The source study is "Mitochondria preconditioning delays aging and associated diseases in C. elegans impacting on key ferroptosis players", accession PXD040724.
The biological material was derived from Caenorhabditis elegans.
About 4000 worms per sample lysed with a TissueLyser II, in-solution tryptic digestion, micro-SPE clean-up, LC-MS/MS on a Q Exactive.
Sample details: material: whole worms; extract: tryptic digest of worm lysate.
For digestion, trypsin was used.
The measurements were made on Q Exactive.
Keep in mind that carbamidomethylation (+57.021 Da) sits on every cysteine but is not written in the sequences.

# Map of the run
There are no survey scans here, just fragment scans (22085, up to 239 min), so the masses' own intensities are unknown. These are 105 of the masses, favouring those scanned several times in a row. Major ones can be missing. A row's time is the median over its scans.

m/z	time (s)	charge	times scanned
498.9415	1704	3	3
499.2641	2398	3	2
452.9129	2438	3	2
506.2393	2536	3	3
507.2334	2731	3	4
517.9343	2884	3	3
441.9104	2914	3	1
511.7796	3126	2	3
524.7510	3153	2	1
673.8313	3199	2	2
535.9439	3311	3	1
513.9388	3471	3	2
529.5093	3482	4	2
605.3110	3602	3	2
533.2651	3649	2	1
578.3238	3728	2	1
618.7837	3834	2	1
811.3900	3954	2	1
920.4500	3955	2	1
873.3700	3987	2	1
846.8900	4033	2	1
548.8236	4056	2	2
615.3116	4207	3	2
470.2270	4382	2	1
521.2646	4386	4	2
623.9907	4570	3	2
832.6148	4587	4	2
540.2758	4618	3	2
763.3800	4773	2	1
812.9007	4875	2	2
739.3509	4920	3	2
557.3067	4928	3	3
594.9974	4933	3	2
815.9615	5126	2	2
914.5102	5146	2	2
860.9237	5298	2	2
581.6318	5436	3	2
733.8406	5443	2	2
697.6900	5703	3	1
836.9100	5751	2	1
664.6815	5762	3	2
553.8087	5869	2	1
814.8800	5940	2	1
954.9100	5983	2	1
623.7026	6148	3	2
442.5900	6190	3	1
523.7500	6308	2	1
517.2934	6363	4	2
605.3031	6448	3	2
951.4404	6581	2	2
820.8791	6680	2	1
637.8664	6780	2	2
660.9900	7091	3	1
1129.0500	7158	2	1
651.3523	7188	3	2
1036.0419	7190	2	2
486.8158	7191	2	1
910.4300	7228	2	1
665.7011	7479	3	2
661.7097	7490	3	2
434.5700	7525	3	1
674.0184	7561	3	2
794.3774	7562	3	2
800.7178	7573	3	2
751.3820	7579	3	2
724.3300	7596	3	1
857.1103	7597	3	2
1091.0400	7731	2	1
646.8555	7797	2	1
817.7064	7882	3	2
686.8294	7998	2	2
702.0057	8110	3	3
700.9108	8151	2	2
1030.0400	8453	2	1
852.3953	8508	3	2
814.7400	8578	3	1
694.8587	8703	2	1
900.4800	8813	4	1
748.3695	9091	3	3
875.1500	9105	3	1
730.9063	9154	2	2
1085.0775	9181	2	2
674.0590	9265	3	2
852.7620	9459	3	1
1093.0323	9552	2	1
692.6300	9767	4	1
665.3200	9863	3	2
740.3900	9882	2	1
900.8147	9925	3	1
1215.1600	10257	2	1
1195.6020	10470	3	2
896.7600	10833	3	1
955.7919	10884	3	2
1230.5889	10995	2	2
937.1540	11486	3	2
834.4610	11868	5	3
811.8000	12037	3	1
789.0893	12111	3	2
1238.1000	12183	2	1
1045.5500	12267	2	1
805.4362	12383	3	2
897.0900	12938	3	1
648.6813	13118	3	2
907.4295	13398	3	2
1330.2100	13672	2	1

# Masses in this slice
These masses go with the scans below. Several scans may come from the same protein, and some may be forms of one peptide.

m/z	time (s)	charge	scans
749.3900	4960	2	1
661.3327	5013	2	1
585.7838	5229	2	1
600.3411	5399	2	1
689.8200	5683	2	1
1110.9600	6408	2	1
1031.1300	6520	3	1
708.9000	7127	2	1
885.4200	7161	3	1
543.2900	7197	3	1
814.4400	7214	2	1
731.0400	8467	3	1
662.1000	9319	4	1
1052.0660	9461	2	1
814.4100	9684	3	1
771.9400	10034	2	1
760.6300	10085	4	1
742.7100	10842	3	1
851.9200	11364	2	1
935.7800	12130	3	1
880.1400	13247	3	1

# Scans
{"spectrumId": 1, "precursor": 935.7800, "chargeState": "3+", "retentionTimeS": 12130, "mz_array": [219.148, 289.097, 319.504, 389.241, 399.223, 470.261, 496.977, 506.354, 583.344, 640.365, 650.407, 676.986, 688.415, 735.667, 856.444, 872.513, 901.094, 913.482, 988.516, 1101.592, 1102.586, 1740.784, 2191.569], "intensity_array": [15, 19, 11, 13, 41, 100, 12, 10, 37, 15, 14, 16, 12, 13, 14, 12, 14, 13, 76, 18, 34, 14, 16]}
Fragment ions:
389.24 y3
688.42 y5
988.52 y8
1101.59 y9
913.48 y7-H2O
ID: LMFYNGDVDTICQFLGDQWLIEK
Probability: 0.60
Alternatives: nothing close
Source protein: Carboxypeptidase (CELE_Y16B4A.2, K8ESM2), if the peptide is right

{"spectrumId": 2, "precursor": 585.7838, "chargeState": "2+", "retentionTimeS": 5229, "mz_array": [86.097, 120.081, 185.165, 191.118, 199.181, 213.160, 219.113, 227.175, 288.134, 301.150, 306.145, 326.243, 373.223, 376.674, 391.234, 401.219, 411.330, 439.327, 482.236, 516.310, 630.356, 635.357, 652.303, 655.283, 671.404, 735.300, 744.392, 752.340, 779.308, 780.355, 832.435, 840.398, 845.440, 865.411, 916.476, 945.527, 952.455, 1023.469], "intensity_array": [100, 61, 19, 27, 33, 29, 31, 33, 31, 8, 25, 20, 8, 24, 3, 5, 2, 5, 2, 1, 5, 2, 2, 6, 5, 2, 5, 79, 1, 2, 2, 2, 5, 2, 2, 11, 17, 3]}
Fragment ions:
655.28 y5
752.34 y6
376.67 y6 2+
952.46 y8
219.11 b2
306.15 b3
288.13 b3-H2O
401.22 b4-H2O
191.12 a2
86.10 immonium L/I
120.08 immonium F
ID: FASLPGMYER
Probability: 0.90
Alternatives: nothing close
Source protein: Kynurenine--oxoglutarate transaminase (nkat-3, Q8MP09)

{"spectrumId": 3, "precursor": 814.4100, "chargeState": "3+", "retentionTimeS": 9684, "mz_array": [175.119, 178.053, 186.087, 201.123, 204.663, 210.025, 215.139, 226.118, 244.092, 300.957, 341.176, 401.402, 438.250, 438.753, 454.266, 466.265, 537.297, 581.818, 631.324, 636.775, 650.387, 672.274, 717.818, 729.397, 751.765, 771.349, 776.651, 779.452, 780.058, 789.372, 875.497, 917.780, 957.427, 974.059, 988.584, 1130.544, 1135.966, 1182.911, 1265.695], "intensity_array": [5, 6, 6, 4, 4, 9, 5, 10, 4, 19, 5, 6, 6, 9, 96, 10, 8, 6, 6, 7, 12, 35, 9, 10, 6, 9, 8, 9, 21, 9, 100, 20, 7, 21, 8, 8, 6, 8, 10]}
Fragment ions:
466.27 y4
537.30 y5
650.39 y6
875.50 y8
438.25 y8 2+
988.58 y9
1265.70 y11
226.12 b2
672.27 b5-NH3
771.35 b6-NH3
438.75 y8 2+ iso1
ID: QPWNYVMAGQNYLPQLAGYVK selected as M+1
Probability: 0.75
Alternatives: QPWN(+0.98)YVMAGQNYLPQLAGYVK [0.10]
Source protein: Carboxypeptidase (CELE_Y16B4A.2, K8ESM2)

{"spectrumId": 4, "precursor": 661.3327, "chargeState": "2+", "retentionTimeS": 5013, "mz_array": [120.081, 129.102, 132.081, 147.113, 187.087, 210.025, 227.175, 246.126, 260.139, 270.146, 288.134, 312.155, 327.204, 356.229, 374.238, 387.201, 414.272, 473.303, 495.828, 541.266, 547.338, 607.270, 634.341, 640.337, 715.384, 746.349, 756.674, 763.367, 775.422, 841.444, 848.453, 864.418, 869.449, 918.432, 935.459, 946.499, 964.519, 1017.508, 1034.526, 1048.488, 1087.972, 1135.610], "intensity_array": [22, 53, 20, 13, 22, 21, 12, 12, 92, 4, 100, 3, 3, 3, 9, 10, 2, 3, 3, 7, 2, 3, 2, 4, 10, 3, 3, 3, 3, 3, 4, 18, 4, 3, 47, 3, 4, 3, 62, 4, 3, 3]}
Fragment ions:
607.27 y5
763.37 y6
864.42 y7
935.46 y8
1034.53 y9
288.13 b2
387.20 b3
715.38 b6
746.35 y6-NH3
918.43 y8-NH3
1017.51 y9-NH3
541.27 b5-H2O
260.14 a2
120.08 immonium F
ID: TWVATRPDTQF
Probability: 0.99
Alternatives: nothing close
Source protein: glutathione transferase (gst-39, Q9NAB0)
Probably mixed in: GKGLFCAIVINK, 2+, precursor 660.38. Ions: y1 147.11, b4 356.23, y3 374.24, y4 473.30, y8 964.52

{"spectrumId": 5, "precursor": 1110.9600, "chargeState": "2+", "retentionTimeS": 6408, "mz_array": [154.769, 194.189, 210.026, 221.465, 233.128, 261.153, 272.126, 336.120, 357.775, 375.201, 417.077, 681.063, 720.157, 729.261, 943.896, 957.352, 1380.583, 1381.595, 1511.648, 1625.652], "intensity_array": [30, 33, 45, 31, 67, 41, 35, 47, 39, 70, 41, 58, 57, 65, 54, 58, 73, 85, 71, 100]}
Fragment ions:
261.15 y2
375.20 y3
1380.58 y10
1511.65 y11
1625.65 y12
336.12 b3
1381.60 y10 iso1
ID: YGDPYNMYQDCYLYNNK
Probability: 0.90
Alternatives: nothing close
Source protein: Carboxypeptidase (CELE_Y16B4A.2, K8ESM2)

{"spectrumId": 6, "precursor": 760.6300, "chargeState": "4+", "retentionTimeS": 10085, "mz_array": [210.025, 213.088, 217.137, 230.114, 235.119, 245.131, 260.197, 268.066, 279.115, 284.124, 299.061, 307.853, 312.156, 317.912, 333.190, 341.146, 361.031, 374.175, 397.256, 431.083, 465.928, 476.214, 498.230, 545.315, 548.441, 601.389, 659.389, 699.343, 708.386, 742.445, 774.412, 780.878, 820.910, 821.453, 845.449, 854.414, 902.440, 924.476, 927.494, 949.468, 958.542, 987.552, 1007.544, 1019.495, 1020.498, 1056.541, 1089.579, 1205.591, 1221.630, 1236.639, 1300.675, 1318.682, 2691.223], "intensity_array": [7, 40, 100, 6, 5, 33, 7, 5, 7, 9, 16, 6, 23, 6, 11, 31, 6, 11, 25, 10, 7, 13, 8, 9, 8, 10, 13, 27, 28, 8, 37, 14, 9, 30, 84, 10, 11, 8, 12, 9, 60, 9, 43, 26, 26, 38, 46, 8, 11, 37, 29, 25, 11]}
Fragment ions:
260.20 y2
397.26 y3
659.39 y5
774.41 y6
845.45 y7
958.54 y8
1089.58 y9
1236.64 y10
245.13 b2
374.18 b3
1300.68 b11
820.91 b15 2+
902.44 b16 2+
217.14 a2
213.09 int PD
279.12 int FM
284.12 int PDA
341.15 int PDAG
ID: MLEEGNFRPIIPDAGYFMLADYVHLK
Probability: 0.90
Alternatives: nothing close
Source protein: Kynurenine--oxoglutarate transaminase (nkat-3, Q8MP09)

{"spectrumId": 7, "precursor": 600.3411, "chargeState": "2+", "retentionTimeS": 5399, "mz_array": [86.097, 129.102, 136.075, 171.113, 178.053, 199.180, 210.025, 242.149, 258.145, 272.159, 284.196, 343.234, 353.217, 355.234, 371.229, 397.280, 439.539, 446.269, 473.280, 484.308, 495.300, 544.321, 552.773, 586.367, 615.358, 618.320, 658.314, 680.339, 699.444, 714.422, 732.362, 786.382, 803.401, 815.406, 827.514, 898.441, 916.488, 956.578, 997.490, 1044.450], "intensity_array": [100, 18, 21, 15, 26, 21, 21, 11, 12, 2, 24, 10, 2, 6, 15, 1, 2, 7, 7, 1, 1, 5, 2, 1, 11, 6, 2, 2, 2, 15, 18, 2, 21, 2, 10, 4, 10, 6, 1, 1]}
Fragment ions:
446.27 y4
618.32 y6
732.36 y7
803.40 y8
916.49 y9
171.11 b2
284.20 b3
397.28 b4
272.16 int LSA
86.10 immonium L/I
ID: GLLLANGDLSAR
Probability: 0.99
Alternatives: nothing close
Source protein: Carboxypeptidase (CELE_Y16B4A.2, K8ESM2)
Probably mixed in: ISGIIVAAAQVR, 2+, precursor 599.37. Ions: b3 258.15, b4 371.23, y4 473.28, b5 484.31, y5 544.32, y6 615.36, y7 714.42, y8 827.51

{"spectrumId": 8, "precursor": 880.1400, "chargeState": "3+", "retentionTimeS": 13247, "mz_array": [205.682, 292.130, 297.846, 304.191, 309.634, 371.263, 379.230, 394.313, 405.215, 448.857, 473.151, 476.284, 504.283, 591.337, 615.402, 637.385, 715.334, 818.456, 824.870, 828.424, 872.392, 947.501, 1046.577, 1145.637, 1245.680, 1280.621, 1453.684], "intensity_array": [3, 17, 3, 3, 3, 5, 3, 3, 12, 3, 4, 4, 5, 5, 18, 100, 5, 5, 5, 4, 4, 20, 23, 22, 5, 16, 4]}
Fragment ions:
591.34 y5
1046.58 y9
1145.64 y10
292.13 b3
405.22 b4
504.28 b5
1280.62 b13
828.42 b9-H2O
ID: SGFLVGDGLTFADIVVVENLTTLEK selected as M+1
Probability: 0.90
Alternatives: nothing close
Source protein: glutathione transferase (gst-39, Q9NAB0)

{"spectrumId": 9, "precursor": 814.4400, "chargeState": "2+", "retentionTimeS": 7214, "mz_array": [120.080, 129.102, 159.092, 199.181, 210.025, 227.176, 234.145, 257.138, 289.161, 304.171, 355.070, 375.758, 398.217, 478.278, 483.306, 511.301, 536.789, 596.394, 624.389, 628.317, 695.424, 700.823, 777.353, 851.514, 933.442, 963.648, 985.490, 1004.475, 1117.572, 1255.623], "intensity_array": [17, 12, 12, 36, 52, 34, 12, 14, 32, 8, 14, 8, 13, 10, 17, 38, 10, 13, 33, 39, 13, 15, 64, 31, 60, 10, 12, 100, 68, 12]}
Fragment ions:
289.16 y2
777.35 y6
933.44 y8
1004.48 y9
1117.57 y10
227.18 b2
511.30 b4
624.39 b5
695.42 b6
851.51 b8
199.18 a2
483.31 a4
596.39 a5
398.22 int LFH
120.08 immonium F
ID: ILFHLAGVPFEDNR
Probability: 0.90
Alternatives: nothing close
Source protein: glutathione transferase (gst-39, Q9NAB0)

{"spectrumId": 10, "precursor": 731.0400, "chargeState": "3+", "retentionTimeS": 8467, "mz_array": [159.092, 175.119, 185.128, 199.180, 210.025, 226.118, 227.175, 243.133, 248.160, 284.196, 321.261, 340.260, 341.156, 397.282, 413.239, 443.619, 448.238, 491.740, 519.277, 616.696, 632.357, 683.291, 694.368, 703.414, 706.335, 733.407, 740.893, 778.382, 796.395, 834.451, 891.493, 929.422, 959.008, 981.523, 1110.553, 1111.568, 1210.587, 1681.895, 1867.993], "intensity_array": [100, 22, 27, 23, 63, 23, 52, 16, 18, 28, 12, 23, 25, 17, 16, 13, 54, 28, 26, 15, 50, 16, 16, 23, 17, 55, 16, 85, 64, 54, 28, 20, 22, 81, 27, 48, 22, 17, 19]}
Fragment ions:
248.16 y2
448.24 y4
519.28 y5
632.36 y6
733.41 y7
834.45 y8
981.52 y9
1110.55 y10
796.40 b8
491.74 b9 2+
1210.59 b11
778.38 b8-H2O
185.13 int LA
159.09 immonium W
ID: TAQHSASIWVEFTTLAAETK
Probability: 0.99
Alternatives: nothing close
Source protein: Kynurenine--oxoglutarate transaminase (nkat-3, Q8MP09)

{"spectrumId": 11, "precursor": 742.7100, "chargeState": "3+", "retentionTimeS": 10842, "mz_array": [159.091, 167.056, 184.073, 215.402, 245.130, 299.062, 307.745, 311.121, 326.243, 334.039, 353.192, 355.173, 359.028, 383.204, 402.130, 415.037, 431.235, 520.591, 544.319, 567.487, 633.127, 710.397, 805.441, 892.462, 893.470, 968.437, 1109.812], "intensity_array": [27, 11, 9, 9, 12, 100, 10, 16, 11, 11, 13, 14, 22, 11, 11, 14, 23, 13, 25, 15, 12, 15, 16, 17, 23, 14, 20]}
Fragment ions:
431.24 y4
544.32 y5
892.46 y8
245.13 b2
159.09 immonium W
ID: IMIYNGDLDLWSNFIGAQR
Probability: 0.90
Alternatives: nothing close
Source protein: Carboxypeptidase (CELE_Y16B4A.2, K8ESM2)

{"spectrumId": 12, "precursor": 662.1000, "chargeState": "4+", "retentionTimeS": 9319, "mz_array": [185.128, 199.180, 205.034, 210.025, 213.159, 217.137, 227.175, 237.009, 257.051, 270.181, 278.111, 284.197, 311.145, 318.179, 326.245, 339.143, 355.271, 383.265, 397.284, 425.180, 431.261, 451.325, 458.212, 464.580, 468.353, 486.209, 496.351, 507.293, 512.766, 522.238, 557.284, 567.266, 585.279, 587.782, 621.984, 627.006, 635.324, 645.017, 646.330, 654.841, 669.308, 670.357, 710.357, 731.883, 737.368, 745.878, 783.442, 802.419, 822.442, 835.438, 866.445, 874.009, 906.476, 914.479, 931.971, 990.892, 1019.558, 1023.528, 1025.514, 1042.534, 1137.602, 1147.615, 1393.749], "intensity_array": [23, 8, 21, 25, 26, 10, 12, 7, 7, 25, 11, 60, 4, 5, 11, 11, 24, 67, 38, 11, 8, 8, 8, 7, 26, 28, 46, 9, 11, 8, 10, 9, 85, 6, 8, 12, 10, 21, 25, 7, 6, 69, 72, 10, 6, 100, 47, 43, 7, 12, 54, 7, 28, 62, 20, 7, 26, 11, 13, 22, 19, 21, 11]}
Fragment ions:
507.29 y4
670.36 y5
783.44 y6
914.48 y7
1042.53 y8
339.14 b4
486.21 b5
585.28 b6
646.33 b12 2+
710.36 b13 2+
745.88 b14 2+
802.42 b15 2+
866.45 b16 2+
931.97 b17 2+
1025.51 y8-NH3
567.27 b6-H2O
737.37 b14-NH3 2+
311.15 a4
458.21 a5
557.28 a6
185.13 int AL
278.11 int YN
425.18 int YNF
522.24 int MIYN
ID: GSGHFVPLDRPQQALQMIYNFVK
Probability: 0.99
Alternatives: nothing close
Source protein: Carboxypeptidase (CELE_Y16B4A.2, K8ESM2)

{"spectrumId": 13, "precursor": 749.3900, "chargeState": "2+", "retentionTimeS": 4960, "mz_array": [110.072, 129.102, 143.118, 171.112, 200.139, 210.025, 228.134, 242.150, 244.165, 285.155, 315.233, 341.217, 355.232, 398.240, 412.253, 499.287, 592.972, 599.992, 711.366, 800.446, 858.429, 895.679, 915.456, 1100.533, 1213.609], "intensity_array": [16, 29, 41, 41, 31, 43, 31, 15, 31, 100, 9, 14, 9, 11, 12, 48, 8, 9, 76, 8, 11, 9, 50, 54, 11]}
Fragment ions:
244.17 y2
412.25 y4
499.29 y5
711.37 y7
858.43 y8
915.46 y9
1100.53 y11
1213.61 y12
171.11 b2
285.16 b3
398.24 b4
129.10 y1-H2O
143.12 a2
200.14 int NL-CO
228.13 int NL
ID: AVNLGQGFPDSPAPK
Probability: 0.99
Alternatives: nothing close
Source protein: Kynurenine--oxoglutarate transaminase (nkat-3, Q8MP09)

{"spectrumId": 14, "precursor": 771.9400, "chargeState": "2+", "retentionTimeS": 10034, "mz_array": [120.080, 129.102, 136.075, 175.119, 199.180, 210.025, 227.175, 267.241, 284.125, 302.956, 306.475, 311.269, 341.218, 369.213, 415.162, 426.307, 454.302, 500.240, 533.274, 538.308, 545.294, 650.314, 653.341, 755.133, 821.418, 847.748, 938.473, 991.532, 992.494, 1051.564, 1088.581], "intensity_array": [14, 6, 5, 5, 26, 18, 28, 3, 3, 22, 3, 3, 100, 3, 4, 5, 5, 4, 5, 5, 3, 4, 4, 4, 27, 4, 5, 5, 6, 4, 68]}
Fragment ions:
538.31 y4
653.34 y5
821.42 y7
991.53 y9
1088.58 y10
227.18 b2
341.22 b3
454.30 b4
129.10 y1-H2O
199.18 a2
426.31 a4
284.13 int PAD
415.16 int PADM
120.08 immonium F
ID: IINLPGLPADMLFK selected as M+1
Probability: 0.99
Alternatives: nothing close
Source protein: Carboxypeptidase (CELE_Y16B4A.2, K8ESM2)

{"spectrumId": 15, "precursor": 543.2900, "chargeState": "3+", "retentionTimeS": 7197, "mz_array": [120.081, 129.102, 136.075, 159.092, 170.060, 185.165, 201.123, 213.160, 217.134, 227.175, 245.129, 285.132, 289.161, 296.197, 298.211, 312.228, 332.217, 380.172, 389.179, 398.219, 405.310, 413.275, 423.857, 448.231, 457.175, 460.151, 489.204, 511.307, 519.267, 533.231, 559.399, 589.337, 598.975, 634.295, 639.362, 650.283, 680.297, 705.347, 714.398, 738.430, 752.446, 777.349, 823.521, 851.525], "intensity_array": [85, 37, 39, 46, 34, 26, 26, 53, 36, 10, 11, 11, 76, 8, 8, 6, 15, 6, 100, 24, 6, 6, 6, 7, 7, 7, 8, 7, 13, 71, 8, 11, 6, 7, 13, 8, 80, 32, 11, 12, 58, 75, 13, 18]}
Same neutral mass as scan 9, at another charge and at about the same time. The peaks in common include scan 9's b2, b4, b8, y2 and y6.
Fragment ions:
289.16 y2
533.23 y4
680.30 y5
777.35 y6
389.18 y6 2+
227.18 b2
511.31 b4
752.45 b7
851.53 b8
380.17 y6-H2O 2+
823.52 a8
217.13 int PF-CO
245.13 int PF
285.13 int FH
398.22 int LFH
120.08 immonium F
ID: ILFHLAGVPFEDNR
Probability: 0.99
Alternatives: nothing close
Source protein: glutathione transferase (gst-39, Q9NAB0)

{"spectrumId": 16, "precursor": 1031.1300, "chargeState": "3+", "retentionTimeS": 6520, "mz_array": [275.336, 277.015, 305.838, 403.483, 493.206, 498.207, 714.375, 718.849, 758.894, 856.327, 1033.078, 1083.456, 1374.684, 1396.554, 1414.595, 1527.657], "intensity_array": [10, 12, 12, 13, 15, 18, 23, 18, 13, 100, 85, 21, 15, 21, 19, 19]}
Fragment ions:
498.21 y3
856.33 y6
1083.46 y8
1527.66 y12
714.38 b7
718.85 b13 2+
1396.55 y11-H2O
493.21 int SNYQ
ID: TKADNAIATWSNYQIDN(+0.98)TNINEDCYR
Probability: 0.30
Alternatives: TKADNAIATWSNYQIDNTNINEDCYR selected as M+1 [0.20]
Source protein: Carboxypeptidase (CELE_Y16B4A.2, K8ESM2), if the peptide is right

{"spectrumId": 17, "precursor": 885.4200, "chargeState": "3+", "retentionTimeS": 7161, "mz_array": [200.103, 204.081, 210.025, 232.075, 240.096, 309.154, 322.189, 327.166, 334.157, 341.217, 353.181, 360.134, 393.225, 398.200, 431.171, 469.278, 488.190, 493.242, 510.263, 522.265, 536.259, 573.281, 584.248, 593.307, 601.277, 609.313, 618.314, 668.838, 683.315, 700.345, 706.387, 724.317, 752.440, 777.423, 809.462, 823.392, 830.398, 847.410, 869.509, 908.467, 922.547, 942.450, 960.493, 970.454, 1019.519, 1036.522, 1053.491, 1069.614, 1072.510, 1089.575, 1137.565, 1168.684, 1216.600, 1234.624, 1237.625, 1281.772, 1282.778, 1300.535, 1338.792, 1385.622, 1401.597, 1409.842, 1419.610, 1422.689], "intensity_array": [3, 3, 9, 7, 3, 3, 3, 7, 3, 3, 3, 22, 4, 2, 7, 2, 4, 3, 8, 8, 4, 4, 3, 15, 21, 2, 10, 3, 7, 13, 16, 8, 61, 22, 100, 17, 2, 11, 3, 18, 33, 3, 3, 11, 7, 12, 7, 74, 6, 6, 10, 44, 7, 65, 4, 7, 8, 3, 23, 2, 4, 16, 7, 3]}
Fragment ions:
393.23 y3
522.27 y4
593.31 y5
706.39 y6
777.42 y7
908.47 y8
1036.52 y9
1137.57 y10
1234.62 y11
1422.69 y13
322.19 b3
724.32 b6
823.39 b7
970.45 b8
536.26 b9 2+
1419.61 b12
1216.60 y11-H2O
1053.49 b9-H2O
1300.54 b11-H2O
1401.60 b12-H2O
309.15 int PTQ-H2O
327.17 int PTQ
ID: AIHQNCVFTCSTPTQMAIAEAFR selected as M+1
Probability: 0.99
Alternatives: nothing close
Source protein: Kynurenine--oxoglutarate transaminase (nkat-3, Q8MP09)

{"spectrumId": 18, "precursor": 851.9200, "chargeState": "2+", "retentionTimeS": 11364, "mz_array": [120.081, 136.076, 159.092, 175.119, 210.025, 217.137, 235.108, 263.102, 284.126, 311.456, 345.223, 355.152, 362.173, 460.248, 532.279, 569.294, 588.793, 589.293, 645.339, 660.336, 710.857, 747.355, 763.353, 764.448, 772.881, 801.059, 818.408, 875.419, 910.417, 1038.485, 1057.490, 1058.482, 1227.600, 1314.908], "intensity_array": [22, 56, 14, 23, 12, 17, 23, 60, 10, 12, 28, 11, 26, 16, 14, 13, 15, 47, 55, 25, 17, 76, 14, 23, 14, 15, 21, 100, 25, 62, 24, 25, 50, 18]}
Fragment ions:
175.12 y1
763.35 y6
910.42 y7
1057.49 y8
1227.60 y10
263.10 b2
362.17 b3
532.28 b5
235.11 a2
120.08 immonium F
ID: DFVLGLFFNNCLSR selected as M+1
Probability: 0.99
Alternatives: nothing close
Source protein: Carboxypeptidase (CELE_Y16B4A.2, K8ESM2)

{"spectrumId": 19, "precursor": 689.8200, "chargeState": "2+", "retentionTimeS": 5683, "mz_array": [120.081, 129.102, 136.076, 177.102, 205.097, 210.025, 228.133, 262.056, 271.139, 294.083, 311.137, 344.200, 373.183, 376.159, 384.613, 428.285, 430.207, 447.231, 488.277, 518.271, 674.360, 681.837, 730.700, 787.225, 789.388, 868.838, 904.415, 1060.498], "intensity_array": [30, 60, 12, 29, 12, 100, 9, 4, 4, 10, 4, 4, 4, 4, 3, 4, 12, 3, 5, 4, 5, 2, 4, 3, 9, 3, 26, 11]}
Fragment ions:
488.28 y4
674.36 y5
789.39 y6
904.42 y7
1060.50 y9
205.10 b2
376.16 b4
129.10 y1-H2O
177.10 a2
271.14 int NGV
120.08 immonium F
ID: GFNGVDDWNNLK
Probability: 0.99
Alternatives: nothing close
Source protein: Carboxypeptidase (CELE_Y16B4A.2, K8ESM2)

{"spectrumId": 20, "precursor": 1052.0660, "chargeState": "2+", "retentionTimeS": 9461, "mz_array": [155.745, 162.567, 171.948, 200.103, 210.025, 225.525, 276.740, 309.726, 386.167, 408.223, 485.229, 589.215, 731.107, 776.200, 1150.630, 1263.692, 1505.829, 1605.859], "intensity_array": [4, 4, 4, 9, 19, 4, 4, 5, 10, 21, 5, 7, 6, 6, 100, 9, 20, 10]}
Fragment ions:
408.22 y3
1150.63 y10
1263.69 y11
1505.83 y13
200.10 b2
386.17 b4
ID: AQADLVNQLPGTIFQVNFK
Probability: 0.90
Alternatives: nothing close
Source protein: Carboxypeptidase (CELE_Y16B4A.2, K8ESM2)

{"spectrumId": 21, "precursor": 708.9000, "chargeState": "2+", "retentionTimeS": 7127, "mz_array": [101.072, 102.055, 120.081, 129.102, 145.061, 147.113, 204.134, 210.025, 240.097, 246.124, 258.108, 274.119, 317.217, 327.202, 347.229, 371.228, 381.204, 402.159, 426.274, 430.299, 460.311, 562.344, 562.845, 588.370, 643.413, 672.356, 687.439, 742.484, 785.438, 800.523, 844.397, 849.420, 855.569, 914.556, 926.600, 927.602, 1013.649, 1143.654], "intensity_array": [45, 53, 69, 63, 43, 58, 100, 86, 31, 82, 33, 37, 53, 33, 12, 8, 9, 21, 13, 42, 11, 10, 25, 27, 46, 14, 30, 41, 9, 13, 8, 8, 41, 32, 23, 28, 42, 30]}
Fragment ions:
147.11 y1
347.23 y3
460.31 y4
588.37 y5
687.44 y6
800.52 y7
914.56 y8
274.12 b2
129.10 y1-H2O
246.12 a2
327.20 int NLV
101.07 immonium Q
ID: SWTQNLVQLTVK
Probability: 0.99
Alternatives: nothing close
Source protein: Carboxypeptidase (CELE_Y16B4A.2, K8ESM2)

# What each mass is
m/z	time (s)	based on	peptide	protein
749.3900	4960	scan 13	AVNLGQGFPDSPAPK	nkat-3
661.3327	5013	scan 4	TWVATRPDTQF	gst-39
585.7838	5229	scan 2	FASLPGMYER	nkat-3
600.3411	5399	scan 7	GLLLANGDLSAR	Carboxypeptidase (K8ESM2)
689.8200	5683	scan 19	GFNGVDDWNNLK	Carboxypeptidase (K8ESM2)
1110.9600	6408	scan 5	YGDPYNMYQDCYLYNNK	Carboxypeptidase (K8ESM2)
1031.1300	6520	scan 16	TKADNAIATWSNYQIDN(+0.98)TNINEDCYR (only a guess)	Carboxypeptidase (K8ESM2), if the peptide is right
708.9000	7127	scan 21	SWTQNLVQLTVK	Carboxypeptidase (K8ESM2)
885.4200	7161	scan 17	AIHQNCVFTCSTPTQMAIAEAFR selected as M+1	nkat-3
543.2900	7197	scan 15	ILFHLAGVPFEDNR	gst-39
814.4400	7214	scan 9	ILFHLAGVPFEDNR	gst-39
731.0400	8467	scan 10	TAQHSASIWVEFTTLAAETK	nkat-3
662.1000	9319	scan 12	GSGHFVPLDRPQQALQMIYNFVK	Carboxypeptidase (K8ESM2)
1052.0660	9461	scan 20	AQADLVNQLPGTIFQVNFK	Carboxypeptidase (K8ESM2)
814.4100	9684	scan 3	QPWNYVMAGQNYLPQLAGYVK selected as M+1 (uncertain)	Carboxypeptidase (K8ESM2)
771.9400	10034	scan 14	IINLPGLPADMLFK selected as M+1	Carboxypeptidase (K8ESM2)
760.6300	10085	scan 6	MLEEGNFRPIIPDAGYFMLADYVHLK	nkat-3
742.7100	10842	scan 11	IMIYNGDLDLWSNFIGAQR	Carboxypeptidase (K8ESM2)
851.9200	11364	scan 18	DFVLGLFFNNCLSR selected as M+1	Carboxypeptidase (K8ESM2)
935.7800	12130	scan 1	LMFYNGDVDTICQFLGDQWLIEK (uncertain)	Carboxypeptidase (K8ESM2), if the peptide is right
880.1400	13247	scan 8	SGFLVGDGLTFADIVVVENLTTLEK selected as M+1	gst-39

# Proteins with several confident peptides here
- Scans 2, 6, 10, 13 and 17: 5 peptides of Kynurenine--oxoglutarate transaminase (nkat-3, Q8MP09). These scans cover residues 30-64, 247-256, 289-311 and 344-369 of its 441 residues.
- Scans 3, 5, 7, 11, 12, 14, 18, 19, 20 and 21: 10 peptides of Carboxypeptidase (CELE_Y16B4A.2, K8ESM2). These scans cover residues 29-47, 209-220, 389-407, 476-489, 935-955, 1283-1294, 1336-1352, 1537-1548, 1606-1619 and 2039-2061 of its 2161 residues. Scans 1 and 16 may belong here too.
- Scans 4, 8, 9 and 15: 3 peptides of glutathione transferase (gst-39, Q9NAB0). These scans cover residues 20-33, 148-172 and 199-209 of its 209 residues.